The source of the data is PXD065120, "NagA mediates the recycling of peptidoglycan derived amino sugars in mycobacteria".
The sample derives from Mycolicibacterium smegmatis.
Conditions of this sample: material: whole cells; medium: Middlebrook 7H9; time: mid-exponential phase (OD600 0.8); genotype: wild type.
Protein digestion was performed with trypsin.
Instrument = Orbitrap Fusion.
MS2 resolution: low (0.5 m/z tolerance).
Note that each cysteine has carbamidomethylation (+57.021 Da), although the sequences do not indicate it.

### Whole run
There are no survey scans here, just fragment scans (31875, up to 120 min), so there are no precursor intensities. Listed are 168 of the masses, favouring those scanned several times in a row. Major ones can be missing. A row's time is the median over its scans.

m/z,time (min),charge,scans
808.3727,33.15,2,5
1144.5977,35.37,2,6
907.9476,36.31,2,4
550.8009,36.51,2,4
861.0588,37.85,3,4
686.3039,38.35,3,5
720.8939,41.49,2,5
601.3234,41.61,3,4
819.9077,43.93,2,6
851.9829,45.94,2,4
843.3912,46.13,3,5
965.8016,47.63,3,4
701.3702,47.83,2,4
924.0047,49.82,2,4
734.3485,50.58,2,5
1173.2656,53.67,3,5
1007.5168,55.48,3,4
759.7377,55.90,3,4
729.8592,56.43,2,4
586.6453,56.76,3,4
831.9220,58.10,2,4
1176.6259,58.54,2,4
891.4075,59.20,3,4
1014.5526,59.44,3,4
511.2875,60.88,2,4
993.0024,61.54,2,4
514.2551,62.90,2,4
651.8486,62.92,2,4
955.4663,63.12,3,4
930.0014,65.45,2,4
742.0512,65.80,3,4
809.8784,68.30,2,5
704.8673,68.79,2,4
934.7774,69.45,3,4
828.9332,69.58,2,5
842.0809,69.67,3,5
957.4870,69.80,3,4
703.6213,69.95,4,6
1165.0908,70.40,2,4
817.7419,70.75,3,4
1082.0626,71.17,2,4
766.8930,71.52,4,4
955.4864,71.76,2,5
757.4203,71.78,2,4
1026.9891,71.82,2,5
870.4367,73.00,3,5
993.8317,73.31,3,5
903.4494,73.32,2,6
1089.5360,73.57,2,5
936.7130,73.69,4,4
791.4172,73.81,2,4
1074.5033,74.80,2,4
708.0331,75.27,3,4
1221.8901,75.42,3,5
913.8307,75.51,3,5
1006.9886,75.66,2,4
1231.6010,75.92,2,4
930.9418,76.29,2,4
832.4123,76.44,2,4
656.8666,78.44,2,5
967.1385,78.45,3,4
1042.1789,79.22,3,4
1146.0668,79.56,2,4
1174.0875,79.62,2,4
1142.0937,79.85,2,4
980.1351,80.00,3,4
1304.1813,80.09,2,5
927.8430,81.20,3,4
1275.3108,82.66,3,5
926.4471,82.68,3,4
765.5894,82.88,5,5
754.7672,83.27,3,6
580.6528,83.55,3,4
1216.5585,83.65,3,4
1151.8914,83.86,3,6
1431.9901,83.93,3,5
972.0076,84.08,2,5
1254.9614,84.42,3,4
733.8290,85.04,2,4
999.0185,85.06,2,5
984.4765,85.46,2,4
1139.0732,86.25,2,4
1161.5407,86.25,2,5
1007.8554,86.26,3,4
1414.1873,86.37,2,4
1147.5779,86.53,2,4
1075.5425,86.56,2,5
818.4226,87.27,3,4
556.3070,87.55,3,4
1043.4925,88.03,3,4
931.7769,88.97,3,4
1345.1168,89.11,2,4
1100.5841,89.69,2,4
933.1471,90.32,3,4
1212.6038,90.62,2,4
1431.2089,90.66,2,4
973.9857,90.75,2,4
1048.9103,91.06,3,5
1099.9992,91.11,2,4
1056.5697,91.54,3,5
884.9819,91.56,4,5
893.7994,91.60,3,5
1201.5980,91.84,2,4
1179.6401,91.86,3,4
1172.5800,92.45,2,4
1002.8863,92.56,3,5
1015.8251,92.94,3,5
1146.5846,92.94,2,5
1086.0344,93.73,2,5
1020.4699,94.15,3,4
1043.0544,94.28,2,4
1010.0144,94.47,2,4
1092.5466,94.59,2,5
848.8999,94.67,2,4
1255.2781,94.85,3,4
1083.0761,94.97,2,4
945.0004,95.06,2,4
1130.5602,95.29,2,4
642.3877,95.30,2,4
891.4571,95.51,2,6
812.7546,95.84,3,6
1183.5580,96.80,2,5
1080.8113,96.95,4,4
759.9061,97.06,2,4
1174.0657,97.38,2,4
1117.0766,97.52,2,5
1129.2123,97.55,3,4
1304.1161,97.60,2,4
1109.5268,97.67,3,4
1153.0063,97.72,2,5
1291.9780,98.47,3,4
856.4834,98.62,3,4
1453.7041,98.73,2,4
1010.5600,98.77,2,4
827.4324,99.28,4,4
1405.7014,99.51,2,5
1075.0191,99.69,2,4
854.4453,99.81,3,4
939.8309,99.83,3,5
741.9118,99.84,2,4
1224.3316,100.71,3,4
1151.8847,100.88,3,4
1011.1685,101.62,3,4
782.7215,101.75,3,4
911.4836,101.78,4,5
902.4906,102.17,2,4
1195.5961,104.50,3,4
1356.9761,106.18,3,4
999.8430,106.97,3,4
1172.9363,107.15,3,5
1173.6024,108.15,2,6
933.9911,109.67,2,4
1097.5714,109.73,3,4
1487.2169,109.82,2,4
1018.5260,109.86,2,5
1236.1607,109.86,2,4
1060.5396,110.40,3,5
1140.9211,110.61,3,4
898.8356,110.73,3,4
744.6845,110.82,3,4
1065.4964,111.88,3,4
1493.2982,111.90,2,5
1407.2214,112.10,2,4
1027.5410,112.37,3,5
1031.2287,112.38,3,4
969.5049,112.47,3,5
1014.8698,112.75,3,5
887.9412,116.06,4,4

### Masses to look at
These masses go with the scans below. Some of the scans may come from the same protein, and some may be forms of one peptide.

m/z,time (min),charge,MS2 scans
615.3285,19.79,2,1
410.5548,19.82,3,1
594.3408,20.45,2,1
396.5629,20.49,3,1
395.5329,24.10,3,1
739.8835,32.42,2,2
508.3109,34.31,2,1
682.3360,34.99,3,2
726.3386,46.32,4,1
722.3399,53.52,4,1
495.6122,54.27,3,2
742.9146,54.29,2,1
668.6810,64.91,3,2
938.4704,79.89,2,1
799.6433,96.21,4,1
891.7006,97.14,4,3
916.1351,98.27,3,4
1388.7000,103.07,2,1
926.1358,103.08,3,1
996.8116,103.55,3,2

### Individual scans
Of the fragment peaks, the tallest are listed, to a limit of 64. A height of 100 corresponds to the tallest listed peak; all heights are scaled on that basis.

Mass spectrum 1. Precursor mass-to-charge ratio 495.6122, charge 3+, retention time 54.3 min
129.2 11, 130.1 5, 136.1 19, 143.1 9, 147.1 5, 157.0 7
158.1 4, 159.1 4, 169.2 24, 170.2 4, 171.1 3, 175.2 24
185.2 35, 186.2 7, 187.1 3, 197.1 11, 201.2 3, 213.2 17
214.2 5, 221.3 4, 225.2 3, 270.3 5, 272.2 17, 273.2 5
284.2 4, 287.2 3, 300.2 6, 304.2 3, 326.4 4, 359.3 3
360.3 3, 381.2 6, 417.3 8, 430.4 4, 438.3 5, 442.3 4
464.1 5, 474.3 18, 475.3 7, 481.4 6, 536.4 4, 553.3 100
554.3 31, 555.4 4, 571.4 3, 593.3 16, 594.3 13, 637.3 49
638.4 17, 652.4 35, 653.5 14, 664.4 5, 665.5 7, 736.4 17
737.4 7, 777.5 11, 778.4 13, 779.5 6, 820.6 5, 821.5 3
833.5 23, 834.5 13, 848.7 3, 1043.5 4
Ion assignments: 175.2: y1 +R, 304.2: y2 +E, 474.3: y4 +GL, 637.3: y5 +Y, 736.4: y6 +V, 833.5: y7 +P, 270.3: b2 +RL, 438.3: b4 +PA, 553.3: b5 +D, 652.4: b6 +V, 848.7: b8 +PV, 287.2: y2-NH3, 536.4: b5-NH3, 129.2: a1, 136.1: imm(Y), 475.3: y4 13C, 554.3: b5 13C, 638.4: y5 13C, 653.5: b6 13C, 737.4: y6 13C, 834.5: y7 13C
Suggested sequence: RLPADVPVYGLER 0.99
From: Polyketide synthase PKS13 (pks13, I7FMV0)

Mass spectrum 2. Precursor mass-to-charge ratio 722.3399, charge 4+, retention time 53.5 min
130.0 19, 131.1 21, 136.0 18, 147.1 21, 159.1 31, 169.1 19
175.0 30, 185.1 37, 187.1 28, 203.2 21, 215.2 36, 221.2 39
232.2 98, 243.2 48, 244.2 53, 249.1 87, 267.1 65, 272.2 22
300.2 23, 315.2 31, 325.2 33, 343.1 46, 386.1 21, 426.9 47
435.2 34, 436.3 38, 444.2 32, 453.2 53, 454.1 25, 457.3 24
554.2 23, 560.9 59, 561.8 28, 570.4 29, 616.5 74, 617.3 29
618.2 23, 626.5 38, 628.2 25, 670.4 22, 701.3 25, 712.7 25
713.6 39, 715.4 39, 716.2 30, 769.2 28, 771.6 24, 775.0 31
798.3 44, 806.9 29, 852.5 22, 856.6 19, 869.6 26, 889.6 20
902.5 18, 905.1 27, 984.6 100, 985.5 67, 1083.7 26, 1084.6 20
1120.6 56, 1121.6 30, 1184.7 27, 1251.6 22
Ion assignments: 175.0: y1 +R, 232.2: y2 +G, 444.2: y4 +PD, 616.5: y6 +AT, 715.4: y7 +V, 852.5: y8 +H, 426.9: y8++, 1120.6: y11 +PGN, 1251.6: y12 +M, 626.5: y12++, 798.3: y16++, 267.1: b2 +EH, 453.2: b3 +W, 436.3: b7++, 769.2: b14++, 905.1: b26+++, 249.1: b2-H2O, 435.2: b3-H2O, 159.1: imm(W), 617.3: y6 13C, 1121.6: y11 13C
Suggested sequence: EHWLPAHFTGDSSAVMPGNHVATPDGR 0.99
From: Polyketide synthase PKS13 (pks13, I7FMV0)

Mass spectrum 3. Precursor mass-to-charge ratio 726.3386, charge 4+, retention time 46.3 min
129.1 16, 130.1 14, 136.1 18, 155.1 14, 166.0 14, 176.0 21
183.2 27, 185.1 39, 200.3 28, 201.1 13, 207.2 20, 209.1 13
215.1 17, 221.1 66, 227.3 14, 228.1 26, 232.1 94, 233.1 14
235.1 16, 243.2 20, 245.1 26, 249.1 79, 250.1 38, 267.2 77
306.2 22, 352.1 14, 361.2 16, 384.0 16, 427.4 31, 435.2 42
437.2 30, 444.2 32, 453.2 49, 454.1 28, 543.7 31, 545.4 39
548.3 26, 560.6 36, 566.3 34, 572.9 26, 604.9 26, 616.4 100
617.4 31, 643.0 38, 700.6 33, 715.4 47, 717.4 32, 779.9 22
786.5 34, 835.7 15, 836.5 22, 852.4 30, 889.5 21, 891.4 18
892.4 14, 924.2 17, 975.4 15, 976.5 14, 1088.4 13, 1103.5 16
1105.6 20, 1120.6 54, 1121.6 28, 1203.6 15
Relative to scan 2, this peptide measures about 15.99 Da heavier. Recurring here: that scan's b2, b3, y2, y4, y6, y7 and y8.
Ion assignments: 232.1: y2 +GR, 444.2: y4 +PD, 545.4: y5 +T, 616.4: y6 +A, 715.4: y7 +V, 852.4: y8 +H, 779.9: y23+++, 267.2: b2 +EH, 453.2: b3 +W, 227.3: b3++, 566.3: b4 +L, 215.1: y2-NH3, 1103.5: y11-NH3, 249.1: b2-H2O, 435.2: b3-H2O, 548.3: b4-H2O, 560.6: b9++ or y11++, 1120.6: y11 or y22++, 617.4: y6 13C
Suggested sequence: EHWLPAHFTGDSSAVM(+15.99)PGNHVATPDGR 0.90
From: Polyketide synthase PKS13 (pks13, I7FMV0)

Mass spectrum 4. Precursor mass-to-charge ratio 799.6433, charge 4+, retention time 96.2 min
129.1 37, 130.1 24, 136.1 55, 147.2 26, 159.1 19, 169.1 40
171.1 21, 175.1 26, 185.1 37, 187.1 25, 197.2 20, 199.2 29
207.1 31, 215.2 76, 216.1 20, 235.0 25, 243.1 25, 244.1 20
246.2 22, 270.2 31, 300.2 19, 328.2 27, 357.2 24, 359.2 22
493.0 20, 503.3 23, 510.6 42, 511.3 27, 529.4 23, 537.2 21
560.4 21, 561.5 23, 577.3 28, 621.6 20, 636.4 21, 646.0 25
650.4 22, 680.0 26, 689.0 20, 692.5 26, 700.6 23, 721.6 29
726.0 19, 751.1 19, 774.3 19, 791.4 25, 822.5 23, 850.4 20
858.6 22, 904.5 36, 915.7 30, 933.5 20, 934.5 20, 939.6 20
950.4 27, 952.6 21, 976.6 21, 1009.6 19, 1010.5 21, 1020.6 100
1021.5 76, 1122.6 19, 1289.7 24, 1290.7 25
Ion assignments: 147.2: y1 +K, 246.2: y2 +V, 359.2: y3 +L, 700.6: y6 +ELV, 952.6: y8 +HD, 1009.6: y9 +G, 915.7: y16++, 243.1: b2 +EL, 1122.6: b21++, 129.1: y1-H2O, 934.5: y8-H2O, 950.4: b9-H2O, 1020.6: b19-H2O++, 215.2: a2
Suggested sequence: ELMAGLHTDPDSVLNTTFDEGHDELVLVK 0.90
From: GTP cyclohydrolase 1 (folE, I7FU46)

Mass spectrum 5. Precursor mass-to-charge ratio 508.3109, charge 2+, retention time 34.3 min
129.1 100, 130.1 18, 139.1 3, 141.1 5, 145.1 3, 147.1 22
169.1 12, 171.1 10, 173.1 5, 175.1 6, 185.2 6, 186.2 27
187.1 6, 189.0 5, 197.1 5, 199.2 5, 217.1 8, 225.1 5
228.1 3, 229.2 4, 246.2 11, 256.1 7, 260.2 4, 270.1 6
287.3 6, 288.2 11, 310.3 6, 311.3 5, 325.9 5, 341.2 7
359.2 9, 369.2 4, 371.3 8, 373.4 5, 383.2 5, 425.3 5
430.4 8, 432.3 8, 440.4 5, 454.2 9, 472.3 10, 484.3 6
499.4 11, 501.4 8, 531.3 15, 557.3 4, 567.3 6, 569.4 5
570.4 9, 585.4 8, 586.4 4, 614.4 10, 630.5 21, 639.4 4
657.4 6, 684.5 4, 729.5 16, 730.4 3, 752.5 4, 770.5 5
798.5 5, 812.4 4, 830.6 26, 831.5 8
Ion assignments: 147.1: y1 +K, 246.2: y2 +V, 359.2: y3 +L, 430.4: y4 +A, 501.4: y5 +A, 614.4: y6 +L, 729.5: y7 +D, 830.6: y8 +T, 186.2: b2 +GK, 287.3: b3 +T, 586.4: b6 +DLA, 657.4: b7 +A, 770.5: b8 +L, 129.1: y1-H2O, 228.1: y2-H2O, 229.2: y2-NH3, 484.3: y5-NH3, 812.4: y8-H2O, 169.1: b2-NH3, 270.1: b3-NH3, 569.4: b6-NH3, 639.4: b7-H2O, 752.5: b8-H2O, 499.4: precursor-H2O++, 730.4: y7 13C, 831.5: y8 13C
Suggested sequence: GKTDLAALVK 0.99
From: Polyketide synthase PKS13 (pks13, I7FMV0)

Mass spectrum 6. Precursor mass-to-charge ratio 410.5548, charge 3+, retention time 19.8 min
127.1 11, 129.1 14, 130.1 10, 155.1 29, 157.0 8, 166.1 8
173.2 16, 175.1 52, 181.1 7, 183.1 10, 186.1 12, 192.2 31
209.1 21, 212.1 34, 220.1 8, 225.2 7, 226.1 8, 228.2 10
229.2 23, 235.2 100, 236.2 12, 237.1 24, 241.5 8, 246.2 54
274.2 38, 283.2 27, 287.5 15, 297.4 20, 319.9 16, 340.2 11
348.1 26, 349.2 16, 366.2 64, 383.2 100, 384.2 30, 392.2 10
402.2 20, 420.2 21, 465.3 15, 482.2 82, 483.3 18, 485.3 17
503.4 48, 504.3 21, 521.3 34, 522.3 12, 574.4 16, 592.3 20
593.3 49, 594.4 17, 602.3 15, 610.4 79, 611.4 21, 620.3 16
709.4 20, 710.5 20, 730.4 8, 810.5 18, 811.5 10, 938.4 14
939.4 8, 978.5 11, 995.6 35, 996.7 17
Ion assignments: 175.1: y1 +R, 246.2: y2 +A, 383.2: y3 +H, 192.2: y3++, 482.2: y4 +V, 610.4: y5 +Q, 709.4: y6 +V, 810.5: y7 +T, 938.4: y9 +GA, 995.6: y10 +G, 235.2: b2 +HP, 420.2: b5 +GGA, 521.3: b6 +T, 620.3: b7 +V, 228.2: y2-H2O, 465.3: y4-NH3, 592.3: y5-H2O, 593.3: y5-NH3, 274.2: b3-H2O, 166.1: b4-H2O++, 402.2: b5-H2O, 602.3: b7-H2O, 730.4: b8-H2O, 384.2: y3 13C, 483.3: y4 13C, 522.3: b6 13C, 594.4: y5-NH3 13C, 611.4: y5 13C, 811.5: y7 13C, 939.4: y9 13C, 996.7: y10 13C
Suggested sequence: HPGGATVQVHAR 0.99
From: Polyketide synthase PKS13 (pks13, I7FMV0)

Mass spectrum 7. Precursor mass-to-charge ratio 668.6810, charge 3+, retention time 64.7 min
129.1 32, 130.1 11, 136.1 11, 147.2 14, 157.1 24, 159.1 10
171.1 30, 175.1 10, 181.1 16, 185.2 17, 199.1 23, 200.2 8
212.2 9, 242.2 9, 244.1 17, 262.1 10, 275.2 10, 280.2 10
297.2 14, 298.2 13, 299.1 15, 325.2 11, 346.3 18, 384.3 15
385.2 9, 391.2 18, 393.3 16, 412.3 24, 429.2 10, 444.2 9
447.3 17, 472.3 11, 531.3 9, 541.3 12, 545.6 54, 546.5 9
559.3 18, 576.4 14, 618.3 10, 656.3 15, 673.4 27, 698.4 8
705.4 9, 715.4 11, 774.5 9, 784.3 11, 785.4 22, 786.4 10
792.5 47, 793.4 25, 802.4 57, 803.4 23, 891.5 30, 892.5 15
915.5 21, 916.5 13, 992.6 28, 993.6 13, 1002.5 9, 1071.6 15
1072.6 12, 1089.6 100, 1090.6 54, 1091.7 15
Ion assignments: 147.2: y1 +K, 275.2: y2 +K, 346.3: y3 +A, 447.3: y4 +T, 576.4: y5 +E, 705.4: y6 +E, 792.5: y7 +S, 891.5: y8 +V, 992.6: y9 +T, 1089.6: y10 +P, 545.6: y10++, 185.2: b2 +SP, 242.2: b3 +G, 299.1: b4 +G, 412.3: b5 +I, 559.3: b6 +F, 673.4: b7 +N, 802.4: b8 +E, 915.5: b9 +L, 129.1: y1-H2O, 541.3: b6-H2O, 656.3: b7-NH3, 157.1: a2, 384.3: a5, 531.3: a6, 774.5: y7-H2O or a8, 793.4: y7 13C, 803.4: b8 13C, 892.5: y8 13C, 916.5: b9 13C, 993.6: y9 13C, 1090.6: y10 13C
Suggested sequence: SPGGIFNELPTVSEETAKK 0.98
From: Polyketide synthase PKS13 (pks13, I7FMV0)

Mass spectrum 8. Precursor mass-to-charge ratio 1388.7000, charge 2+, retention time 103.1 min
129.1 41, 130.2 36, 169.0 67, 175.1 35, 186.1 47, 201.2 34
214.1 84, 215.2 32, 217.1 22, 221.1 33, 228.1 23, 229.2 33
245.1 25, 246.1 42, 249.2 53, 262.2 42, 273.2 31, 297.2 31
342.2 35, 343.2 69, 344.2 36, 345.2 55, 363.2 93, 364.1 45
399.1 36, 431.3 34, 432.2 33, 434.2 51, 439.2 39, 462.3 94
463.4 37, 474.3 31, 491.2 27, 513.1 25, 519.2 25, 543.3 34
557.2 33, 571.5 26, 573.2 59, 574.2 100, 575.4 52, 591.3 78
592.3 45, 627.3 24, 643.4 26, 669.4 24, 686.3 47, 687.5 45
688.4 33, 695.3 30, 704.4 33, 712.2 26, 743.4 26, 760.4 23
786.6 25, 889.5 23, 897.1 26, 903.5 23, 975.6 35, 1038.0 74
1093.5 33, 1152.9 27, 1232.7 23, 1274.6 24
Ion assignments: 246.1: y2 +VK, 431.3: y4 +GQ, 903.5: y8, 249.2: b2 +TF, 363.2: b3 +N, 462.3: b4 +V, 591.3: b5 +E, 704.4: b6 +I, 129.1: y1-H2O, 345.2: b3-H2O, 574.2: b5-NH3, 686.3: b6-H2O, 221.1: a2, 434.2: a4, 463.4: b4 13C
Suggested sequence: TFNVEIPAIPYEELEKLDDEGQVK 0.90
From: Polyketide synthase PKS13 (pks13, I7FMV0)

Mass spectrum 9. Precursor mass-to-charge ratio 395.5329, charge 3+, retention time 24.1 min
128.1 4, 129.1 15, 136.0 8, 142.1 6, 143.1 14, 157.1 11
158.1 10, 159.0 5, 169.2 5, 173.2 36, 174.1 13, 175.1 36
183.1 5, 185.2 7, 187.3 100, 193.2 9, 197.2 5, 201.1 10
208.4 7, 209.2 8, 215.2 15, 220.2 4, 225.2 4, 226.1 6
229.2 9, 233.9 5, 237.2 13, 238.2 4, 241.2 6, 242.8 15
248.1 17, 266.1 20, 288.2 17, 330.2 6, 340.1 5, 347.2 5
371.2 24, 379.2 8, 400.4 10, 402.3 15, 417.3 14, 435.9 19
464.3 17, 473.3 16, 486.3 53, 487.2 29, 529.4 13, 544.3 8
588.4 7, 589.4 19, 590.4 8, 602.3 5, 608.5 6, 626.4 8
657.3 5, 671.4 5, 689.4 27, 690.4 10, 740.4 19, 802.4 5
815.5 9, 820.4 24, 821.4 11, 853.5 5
Ion assignments: 175.1: y1 +R, 402.3: y3 +LN, 473.3: y4 +A, 237.2: y4++, 602.3: y5 +E, 689.4: y6 +S, 820.4: y7 +M, 157.1: b2 +VG, 183.1: b4++ +AH, 671.4: y6-H2O, 802.4: y7-H2O, 347.2: b4-H2O, 129.1: a2, 690.4: y6 13C, 821.4: y7 13C
Suggested sequence: VGAHMSEALNR 0.98
From: Polyketide synthase PKS13 (pks13, I7FMV0)

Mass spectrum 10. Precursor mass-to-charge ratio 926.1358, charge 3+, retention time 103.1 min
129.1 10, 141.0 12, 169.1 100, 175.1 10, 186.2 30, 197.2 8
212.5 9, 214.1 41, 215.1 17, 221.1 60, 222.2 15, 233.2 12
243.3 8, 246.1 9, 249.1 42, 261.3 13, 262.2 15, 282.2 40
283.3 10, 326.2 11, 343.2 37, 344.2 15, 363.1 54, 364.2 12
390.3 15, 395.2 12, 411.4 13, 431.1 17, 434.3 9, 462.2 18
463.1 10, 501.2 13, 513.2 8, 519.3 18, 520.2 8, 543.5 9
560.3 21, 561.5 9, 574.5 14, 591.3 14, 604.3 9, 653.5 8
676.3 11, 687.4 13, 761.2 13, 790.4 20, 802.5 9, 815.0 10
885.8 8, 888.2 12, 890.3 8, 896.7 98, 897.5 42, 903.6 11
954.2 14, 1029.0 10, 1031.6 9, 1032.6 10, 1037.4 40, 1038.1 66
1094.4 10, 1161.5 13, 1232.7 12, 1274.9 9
Same neutral mass as scan 8, in a different charge state and at about the same time. Shared peaks include scan 8's b2, b3, b4, b5, y2 and y4.
Ion assignments: 246.1: y2 +VK, 431.1: y4 +GQ, 560.3: y5 +E, 790.4: y7 +DD, 1031.6: y9 +KL, 896.7: y15++, 1037.4: y18++ +PAI, 249.1: b2 +TF, 363.1: b3 +N, 462.2: b4 +V, 591.3: b5 +E, 129.1: y1-H2O, 221.1: a2, 434.3: a4, 676.3: a6, 364.2: b3 13C
Suggested sequence: TFNVEIPAIPYEELEKLDDEGQVK 0.99
From: Polyketide synthase PKS13 (pks13, I7FMV0)

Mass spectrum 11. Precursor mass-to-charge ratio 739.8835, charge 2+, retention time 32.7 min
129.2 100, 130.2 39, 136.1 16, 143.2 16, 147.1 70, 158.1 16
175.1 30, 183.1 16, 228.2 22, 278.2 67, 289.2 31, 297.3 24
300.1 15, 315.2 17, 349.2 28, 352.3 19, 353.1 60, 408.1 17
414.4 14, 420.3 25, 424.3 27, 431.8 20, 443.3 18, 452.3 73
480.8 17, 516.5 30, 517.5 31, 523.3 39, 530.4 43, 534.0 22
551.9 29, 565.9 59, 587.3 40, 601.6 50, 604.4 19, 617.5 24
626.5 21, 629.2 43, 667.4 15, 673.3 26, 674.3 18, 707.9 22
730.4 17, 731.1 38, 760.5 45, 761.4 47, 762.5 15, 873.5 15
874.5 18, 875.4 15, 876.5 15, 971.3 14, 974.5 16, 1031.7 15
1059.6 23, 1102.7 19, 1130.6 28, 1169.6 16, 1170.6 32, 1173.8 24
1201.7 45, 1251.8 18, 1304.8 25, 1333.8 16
Ion assignments: 175.1: y1 +R, 516.5: y4 +LVE, 730.4: y6 +VD, 1059.6: y9 +ESI, 530.4: y9++, 1173.8: y11 +GG, 587.3: y11++, 420.3: b5, 1304.8: b13, 158.1: y1-NH3, 278.2: a3, 731.1: precursor-H2O++
Suggested sequence: APHGGESIVDLVER 0.40; alternatively another sequence or form 0.60
From: Phosphoglycerate mutase (MSMEG_6088, A0R571), if the peptide is right

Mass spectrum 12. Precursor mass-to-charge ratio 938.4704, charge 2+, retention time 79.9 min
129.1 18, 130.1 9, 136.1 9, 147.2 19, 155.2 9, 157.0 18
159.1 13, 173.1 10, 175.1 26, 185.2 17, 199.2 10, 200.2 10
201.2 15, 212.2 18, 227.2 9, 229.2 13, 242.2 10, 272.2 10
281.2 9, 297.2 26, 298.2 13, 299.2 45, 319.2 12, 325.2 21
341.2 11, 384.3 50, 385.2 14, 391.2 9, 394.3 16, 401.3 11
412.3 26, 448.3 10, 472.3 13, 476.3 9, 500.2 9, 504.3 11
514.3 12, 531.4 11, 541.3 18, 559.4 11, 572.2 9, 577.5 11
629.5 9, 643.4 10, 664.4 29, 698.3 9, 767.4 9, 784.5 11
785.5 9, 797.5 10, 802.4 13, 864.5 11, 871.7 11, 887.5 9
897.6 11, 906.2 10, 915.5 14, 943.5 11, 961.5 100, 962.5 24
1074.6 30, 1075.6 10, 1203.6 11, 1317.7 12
Compared with scan 7, this peptide measures about 128.09 Da lighter. Recurring here: that scan's b2, b3, b4, b5, b6, b8, b9 and y1. Moved by the same mass: scan 7's y4 to 319.2 (y3 here), y5 to 448.3 (y4 here), y7 to 664.4 (y6 here), y9 to 864.5 (y8 here), y10 to 961.5 (y9 here).
Ion assignments: 147.2: y1 +K, 319.2: y3 +TA, 448.3: y4 +E, 664.4: y6 +SE, 864.5: y8 +TV, 961.5: y9 +P, 1074.6: y10 +L, 1203.6: y11 +E, 1317.7: y12 +N, 185.2: b2 +SP, 242.2: b3 +G, 299.2: b4 +G, 412.3: b5 +I, 559.4: b6 +F, 802.4: b8 +NE, 915.5: b9 +L, 129.1: y1-H2O, 200.2: y2-H2O, 943.5: y9-H2O, 281.2: b4-H2O, 394.3: b5-H2O, 541.3: b6-H2O, 784.5: b8-H2O, 897.6: b9-H2O, 384.3: a5, 531.4: a6, 887.5: a9, 962.5: y9 13C, 1075.6: y10 13C
Suggested sequence: SPGGIFNELPTVSEETAK 0.99
From: Polyketide synthase PKS13 (pks13, I7FMV0)

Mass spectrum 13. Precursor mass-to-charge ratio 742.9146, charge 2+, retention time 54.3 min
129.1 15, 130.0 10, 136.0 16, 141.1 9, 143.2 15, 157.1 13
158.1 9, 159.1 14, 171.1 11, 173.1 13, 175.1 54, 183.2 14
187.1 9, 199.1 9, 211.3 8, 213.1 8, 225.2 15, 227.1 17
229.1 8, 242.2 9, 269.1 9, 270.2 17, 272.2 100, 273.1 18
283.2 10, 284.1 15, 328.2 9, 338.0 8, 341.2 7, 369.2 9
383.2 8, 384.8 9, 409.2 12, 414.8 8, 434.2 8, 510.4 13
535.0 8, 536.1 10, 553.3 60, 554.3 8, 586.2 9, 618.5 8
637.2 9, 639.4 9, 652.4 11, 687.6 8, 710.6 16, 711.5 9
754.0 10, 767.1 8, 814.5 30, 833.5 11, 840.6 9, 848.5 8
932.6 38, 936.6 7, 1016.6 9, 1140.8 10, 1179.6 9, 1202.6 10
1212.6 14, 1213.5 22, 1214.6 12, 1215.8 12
The same neutral mass as scan 1, in a different charge state and at about the same time. The peaks in common include that scan's b2, b5, b6, b8, y1, y5 and y7.
Ion assignments: 175.1: y1 +R, 637.2: y5, 833.5: y7 +PV, 932.6: y8 +V, 270.2: b2 +RL, 553.3: b5 +PAD, 652.4: b6 +V, 848.5: b8 +PV, 535.0: b10++ +YG, 157.1: y1-H2O, 129.1: a1, 242.2: a2, 136.0: imm(Y), 554.3: b5 13C
Suggested sequence: RLPADVPVYGLER 0.99
From: Polyketide synthase PKS13 (pks13, I7FMV0)

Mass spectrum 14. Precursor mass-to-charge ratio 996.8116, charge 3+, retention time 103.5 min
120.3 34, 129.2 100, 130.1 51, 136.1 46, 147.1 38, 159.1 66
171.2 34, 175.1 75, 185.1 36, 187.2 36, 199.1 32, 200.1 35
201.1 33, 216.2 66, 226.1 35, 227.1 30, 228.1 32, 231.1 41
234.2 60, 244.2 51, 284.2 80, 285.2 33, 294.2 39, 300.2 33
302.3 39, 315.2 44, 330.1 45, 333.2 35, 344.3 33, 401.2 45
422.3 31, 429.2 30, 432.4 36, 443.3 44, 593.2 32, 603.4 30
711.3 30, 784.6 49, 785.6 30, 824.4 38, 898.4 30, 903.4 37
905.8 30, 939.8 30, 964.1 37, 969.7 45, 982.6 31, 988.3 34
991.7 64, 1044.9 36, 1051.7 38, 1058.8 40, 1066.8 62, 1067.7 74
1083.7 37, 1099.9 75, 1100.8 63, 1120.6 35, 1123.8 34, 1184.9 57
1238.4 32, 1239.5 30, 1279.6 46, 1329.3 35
Ion assignments: nothing assigned
Suggested sequence: no confident match

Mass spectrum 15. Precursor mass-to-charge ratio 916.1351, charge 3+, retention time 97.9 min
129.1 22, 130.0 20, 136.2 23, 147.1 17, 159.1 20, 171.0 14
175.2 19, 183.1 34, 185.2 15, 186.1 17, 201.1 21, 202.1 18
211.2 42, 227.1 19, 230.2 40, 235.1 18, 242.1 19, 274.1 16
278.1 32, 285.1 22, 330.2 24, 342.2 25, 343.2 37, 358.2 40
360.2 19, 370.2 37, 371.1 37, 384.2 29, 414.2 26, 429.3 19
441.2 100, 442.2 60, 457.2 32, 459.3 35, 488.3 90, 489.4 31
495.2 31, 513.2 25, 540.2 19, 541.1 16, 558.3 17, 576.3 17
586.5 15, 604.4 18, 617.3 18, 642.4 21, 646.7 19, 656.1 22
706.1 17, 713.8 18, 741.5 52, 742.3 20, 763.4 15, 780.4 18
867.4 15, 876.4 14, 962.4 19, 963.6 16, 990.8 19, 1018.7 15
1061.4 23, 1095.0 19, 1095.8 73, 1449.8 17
Ion assignments: 147.1: y1 +K, 278.1: y2 +M, 488.3: y4 +PL, 617.3: y5 +E, 780.4: y6 +Y, 1095.0: y20++, 274.1: b3 +EGS, 459.3: b5 +NA, 230.2: b5++, 558.3: b6 +V, 129.1: y1-H2O, 370.2: b4-H2O, 371.1: b4-NH3, 441.2: b5-H2O, 159.1: a2, 360.2: a4, 540.2: b6-H2O or y9++, 867.4: y16++ or y25-H2O+++, 136.2: imm(Y), 489.4: y4 13C
Suggested sequence: EGSNAVPLFVFHPAGGSTVVYEPLMK 0.90
From: Polyketide synthase PKS13 (pks13, I7FMV0)

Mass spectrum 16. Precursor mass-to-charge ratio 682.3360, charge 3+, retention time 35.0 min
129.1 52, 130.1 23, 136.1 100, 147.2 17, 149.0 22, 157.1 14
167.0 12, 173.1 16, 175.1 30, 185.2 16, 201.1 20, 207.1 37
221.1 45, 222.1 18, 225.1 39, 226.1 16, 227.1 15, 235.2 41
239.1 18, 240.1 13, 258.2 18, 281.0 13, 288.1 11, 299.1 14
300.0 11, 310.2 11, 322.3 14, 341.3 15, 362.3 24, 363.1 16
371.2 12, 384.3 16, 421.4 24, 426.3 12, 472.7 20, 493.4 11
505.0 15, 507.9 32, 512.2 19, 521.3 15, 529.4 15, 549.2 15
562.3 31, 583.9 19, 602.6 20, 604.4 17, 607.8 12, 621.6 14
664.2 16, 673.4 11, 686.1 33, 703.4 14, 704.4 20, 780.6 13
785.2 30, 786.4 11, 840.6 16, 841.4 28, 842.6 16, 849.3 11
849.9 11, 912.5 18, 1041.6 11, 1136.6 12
Ion assignments: 147.2: y1 +K, 362.3: y3 +SQ, 562.3: y5 +AE, 785.2: y13++, 849.3: y14++ +E, 235.2: b2 +YA, 507.9: b8++, 686.1: b11++ +VEQ, 129.1: y1-H2O, 258.2: y2-NH3, 207.1: a2, 136.1: imm(Y)
Suggested sequence: YAIEHRDEVEQIAESQK 0.99
From: Polyketide synthase PKS13 (pks13, I7FMV0)

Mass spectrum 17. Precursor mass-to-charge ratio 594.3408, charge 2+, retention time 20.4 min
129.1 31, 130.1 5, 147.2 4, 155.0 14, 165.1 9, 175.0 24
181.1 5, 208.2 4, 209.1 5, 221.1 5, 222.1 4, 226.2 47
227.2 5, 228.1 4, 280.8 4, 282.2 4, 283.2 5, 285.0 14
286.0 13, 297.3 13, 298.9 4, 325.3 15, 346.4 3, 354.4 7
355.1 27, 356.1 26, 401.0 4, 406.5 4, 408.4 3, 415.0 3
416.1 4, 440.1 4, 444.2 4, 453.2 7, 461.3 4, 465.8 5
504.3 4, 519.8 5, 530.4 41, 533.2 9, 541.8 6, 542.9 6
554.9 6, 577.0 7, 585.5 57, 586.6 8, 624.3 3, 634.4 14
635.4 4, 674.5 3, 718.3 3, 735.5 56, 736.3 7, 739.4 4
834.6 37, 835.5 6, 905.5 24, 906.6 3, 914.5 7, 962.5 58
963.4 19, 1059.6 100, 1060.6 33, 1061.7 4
Ion assignments: 175.0: y1 +R, 533.2: y5, 634.4: y6 +T, 735.5: y7 +T, 834.6: y8 +V, 905.5: y9 +A, 962.5: y10 +G, 1059.6: y11 +P, 530.4: y11++, 226.2: b2 +KP, 283.2: b3 +G, 354.4: b4 +A, 453.2: b5 +V, 914.5: b10, 718.3: y7-NH3, 208.2: b2-H2O, 209.1: b2-NH3, 739.4: b8-NH3, 585.5: precursor-H2O++, 635.4: y6 13C, 736.3: y7 13C, 835.5: y8 13C, 906.6: y9 13C, 963.4: y10 13C, 1060.6: y11 13C
Suggested sequence: KPGAVTTTSAVR 0.99
From: GTP cyclohydrolase 1 (folE, I7FU46)

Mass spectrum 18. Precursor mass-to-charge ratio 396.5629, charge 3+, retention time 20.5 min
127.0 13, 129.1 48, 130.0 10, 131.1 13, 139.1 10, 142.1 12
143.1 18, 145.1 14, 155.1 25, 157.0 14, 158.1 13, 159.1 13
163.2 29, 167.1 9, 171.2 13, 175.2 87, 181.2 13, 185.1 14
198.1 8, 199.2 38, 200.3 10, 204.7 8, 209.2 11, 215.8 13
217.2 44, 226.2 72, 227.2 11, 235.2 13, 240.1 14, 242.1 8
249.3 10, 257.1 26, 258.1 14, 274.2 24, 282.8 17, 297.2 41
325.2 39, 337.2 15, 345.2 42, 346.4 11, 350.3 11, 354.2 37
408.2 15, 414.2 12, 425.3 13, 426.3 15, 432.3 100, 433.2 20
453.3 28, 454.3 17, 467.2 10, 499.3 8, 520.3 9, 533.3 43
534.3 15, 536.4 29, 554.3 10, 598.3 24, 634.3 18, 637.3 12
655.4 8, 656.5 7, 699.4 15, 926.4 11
Same neutral mass as scan 17, at another charge and at about the same time. The peaks in common include that scan's b2, b4, y1, y5 and y6.
Ion assignments: 175.2: y1 +R, 274.2: y2 +V, 345.2: y3 +A, 432.3: y4 +S, 533.3: y5 +T, 634.3: y6 +T, 226.2: b2 +KP, 142.1: b3++ +G, 354.2: b4 +A, 554.3: b6 +VT, 655.4: b7 +T, 337.2: b4-NH3, 536.4: b6-H2O, 198.1: a2, 425.3: a5, 453.3: b5 or y9++, 433.2: y4 13C, 534.3: y5 13C
Suggested sequence: KPGAVTTTSAVR 0.99
From: GTP cyclohydrolase 1 (folE, I7FU46)

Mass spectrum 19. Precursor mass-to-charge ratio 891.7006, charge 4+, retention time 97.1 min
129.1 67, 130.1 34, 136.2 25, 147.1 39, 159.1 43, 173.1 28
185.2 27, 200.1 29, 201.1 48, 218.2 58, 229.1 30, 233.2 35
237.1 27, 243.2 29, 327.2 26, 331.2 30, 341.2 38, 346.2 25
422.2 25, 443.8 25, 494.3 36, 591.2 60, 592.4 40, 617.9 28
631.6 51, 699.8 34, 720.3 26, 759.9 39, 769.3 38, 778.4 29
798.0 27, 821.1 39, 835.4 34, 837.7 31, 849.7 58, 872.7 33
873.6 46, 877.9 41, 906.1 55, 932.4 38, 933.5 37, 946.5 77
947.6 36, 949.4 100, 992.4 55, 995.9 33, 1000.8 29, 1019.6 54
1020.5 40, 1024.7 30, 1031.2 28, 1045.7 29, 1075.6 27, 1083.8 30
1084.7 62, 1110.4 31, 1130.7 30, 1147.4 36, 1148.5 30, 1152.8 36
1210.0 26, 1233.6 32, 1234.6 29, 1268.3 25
Ion assignments: 147.1: y1 +K, 218.2: y2 +A, 331.2: y3 +I, 494.3: y4 +Y, 591.2: y5 +P, 720.3: y6 +E, 835.4: y7 +D, 1019.6: y9 +AI, 821.1: y15++, 877.9: y16++ +I, 995.9: y18++ +VH, 341.2: b3 +KPD, 932.4: b9, 1233.6: b12 +VSD, 837.7: b16++, 906.1: b17++ +H, 1083.8: b21++, 1152.8: b22++ +H, 129.1: y1-H2O, 136.2: imm(Y), 159.1: imm(W), 1020.5: y9 13C, 1234.6: b12 13C
Suggested sequence: KPDGGWGSFVSDLEVVHIGGEHIQAIDEPYIAK 0.99
From: Polyketide synthase PKS13 (pks13, I7FMV0)

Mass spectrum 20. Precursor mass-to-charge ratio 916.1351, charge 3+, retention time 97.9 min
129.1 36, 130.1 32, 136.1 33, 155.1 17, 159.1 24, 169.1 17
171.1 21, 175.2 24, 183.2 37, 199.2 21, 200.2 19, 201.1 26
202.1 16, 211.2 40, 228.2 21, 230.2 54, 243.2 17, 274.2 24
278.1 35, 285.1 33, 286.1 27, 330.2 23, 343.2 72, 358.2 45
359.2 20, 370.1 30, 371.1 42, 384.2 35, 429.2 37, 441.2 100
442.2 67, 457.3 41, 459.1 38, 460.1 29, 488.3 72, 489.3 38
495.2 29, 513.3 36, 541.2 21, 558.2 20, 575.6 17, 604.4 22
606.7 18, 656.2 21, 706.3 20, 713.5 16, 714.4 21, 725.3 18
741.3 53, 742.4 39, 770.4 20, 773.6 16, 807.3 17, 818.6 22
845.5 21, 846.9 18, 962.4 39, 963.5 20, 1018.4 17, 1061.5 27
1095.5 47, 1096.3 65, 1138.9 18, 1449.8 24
The same precursor as scan 15 and at about the same time. Shared peaks include scan 15's b3, b5, b6, y2, y4 and y20++.
Ion assignments: 278.1: y2 +MK, 488.3: y4 +PL, 1095.5: y20++, 274.2: b3 +EGS, 459.1: b5 +NA, 558.2: b6 +V, 129.1: y1-H2O, 1061.5: y9-H2O, 169.1: b2-H2O, 370.1: b4-H2O, 371.1: b4-NH3, 441.2: b5-H2O, 541.2: b6-NH3, 159.1: a2, 136.1: imm(Y)
Suggested sequence: EGSNAVPLFVFHPAGGSTVVYEPLMK 0.90
From: Polyketide synthase PKS13 (pks13, I7FMV0)

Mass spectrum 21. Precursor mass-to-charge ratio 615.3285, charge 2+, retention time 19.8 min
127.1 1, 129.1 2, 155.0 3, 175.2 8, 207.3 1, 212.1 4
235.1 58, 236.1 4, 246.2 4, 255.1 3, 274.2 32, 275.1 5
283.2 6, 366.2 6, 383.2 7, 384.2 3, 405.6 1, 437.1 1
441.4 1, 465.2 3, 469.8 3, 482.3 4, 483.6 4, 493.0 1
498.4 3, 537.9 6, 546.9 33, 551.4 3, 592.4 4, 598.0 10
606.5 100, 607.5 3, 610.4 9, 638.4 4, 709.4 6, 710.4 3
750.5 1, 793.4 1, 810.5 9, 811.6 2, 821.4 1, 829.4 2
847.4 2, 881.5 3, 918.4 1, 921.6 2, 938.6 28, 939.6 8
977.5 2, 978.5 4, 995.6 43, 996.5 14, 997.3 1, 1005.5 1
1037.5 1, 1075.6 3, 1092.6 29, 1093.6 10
Same neutral mass as scan 6, in a different charge state and at about the same time. Recurring here: that scan's y2, y3, y4, y5, y6, y7, y9 and y10.
Ion assignments: 175.2: y1 +R, 246.2: y2 +A, 383.2: y3 +H, 482.3: y4 +V, 610.4: y5 +Q, 709.4: y6 +V, 810.5: y7 +T, 881.5: y8 +A, 938.6: y9 +G, 469.8: y9++, 995.6: y10 +G, 498.4: y10++, 1092.6: y11 +P, 546.9: y11++, 235.1: b2 +HP, 366.2: y3-NH3, 465.2: y4-NH3, 921.6: y9-NH3, 977.5: y10-H2O, 978.5: y10-NH3, 1075.6: y11-NH3, 274.2: b3-H2O, 829.4: b9-H2O, 1037.5: b11-H2O, 606.5: precursor-H2O++, 710.4: y6 13C, 811.6: y7 13C, 939.6: y9 13C, 996.5: y10 13C, 1093.6: y11 13C
Suggested sequence: HPGGATVQVHAR 0.99
From: Polyketide synthase PKS13 (pks13, I7FMV0)

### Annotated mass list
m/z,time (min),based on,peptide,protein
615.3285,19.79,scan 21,HPGGATVQVHAR,pks13
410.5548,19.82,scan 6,HPGGATVQVHAR,pks13
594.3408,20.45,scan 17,KPGAVTTTSAVR,folE
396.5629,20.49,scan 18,KPGAVTTTSAVR,folE
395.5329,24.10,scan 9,VGAHMSEALNR,pks13
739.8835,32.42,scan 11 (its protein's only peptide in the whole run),APHGGESIVDLVER (only a guess),"Phosphoglycerate mutase (A0R571), if the peptide is right (rests on one peptide)"
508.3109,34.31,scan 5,GKTDLAALVK,pks13
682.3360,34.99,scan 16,YAIEHRDEVEQIAESQK,pks13
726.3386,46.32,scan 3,EHWLPAHFTGDSSAVM(+15.99)PGNHVATPDGR,pks13
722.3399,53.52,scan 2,EHWLPAHFTGDSSAVMPGNHVATPDGR,pks13
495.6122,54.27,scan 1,RLPADVPVYGLER,pks13
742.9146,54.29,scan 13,RLPADVPVYGLER,pks13
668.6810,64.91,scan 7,SPGGIFNELPTVSEETAKK,pks13
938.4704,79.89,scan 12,SPGGIFNELPTVSEETAK,pks13
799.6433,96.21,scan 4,ELMAGLHTDPDSVLNTTFDEGHDELVLVK,folE
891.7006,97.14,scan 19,KPDGGWGSFVSDLEVVHIGGEHIQAIDEPYIAK,pks13
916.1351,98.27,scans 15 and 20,EGSNAVPLFVFHPAGGSTVVYEPLMK,pks13
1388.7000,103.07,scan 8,TFNVEIPAIPYEELEKLDDEGQVK,pks13
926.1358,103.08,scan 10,TFNVEIPAIPYEELEKLDDEGQVK,pks13
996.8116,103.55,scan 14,unlabelled,-

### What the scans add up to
- Scans 1, 2, 3, 5, 6, 7, 8, 9, 10, 12, 13, 15, 16, 19, 20 and 21: 11 peptides of Polyketide synthase PKS13 (pks13, I7FMV0). These scans cover residues 1092-1118, 1127-1136, 1170-1181, 1334-1350, 1503-1521, 1573-1611, 1697-1720 and 1786-1829 of its 1841 residues.
- Scans 4, 17 and 18: 2 peptides of GTP cyclohydrolase 1 (folE, I7FU46). These scans cover residues 55-83 and 172-183 of its 203 residues.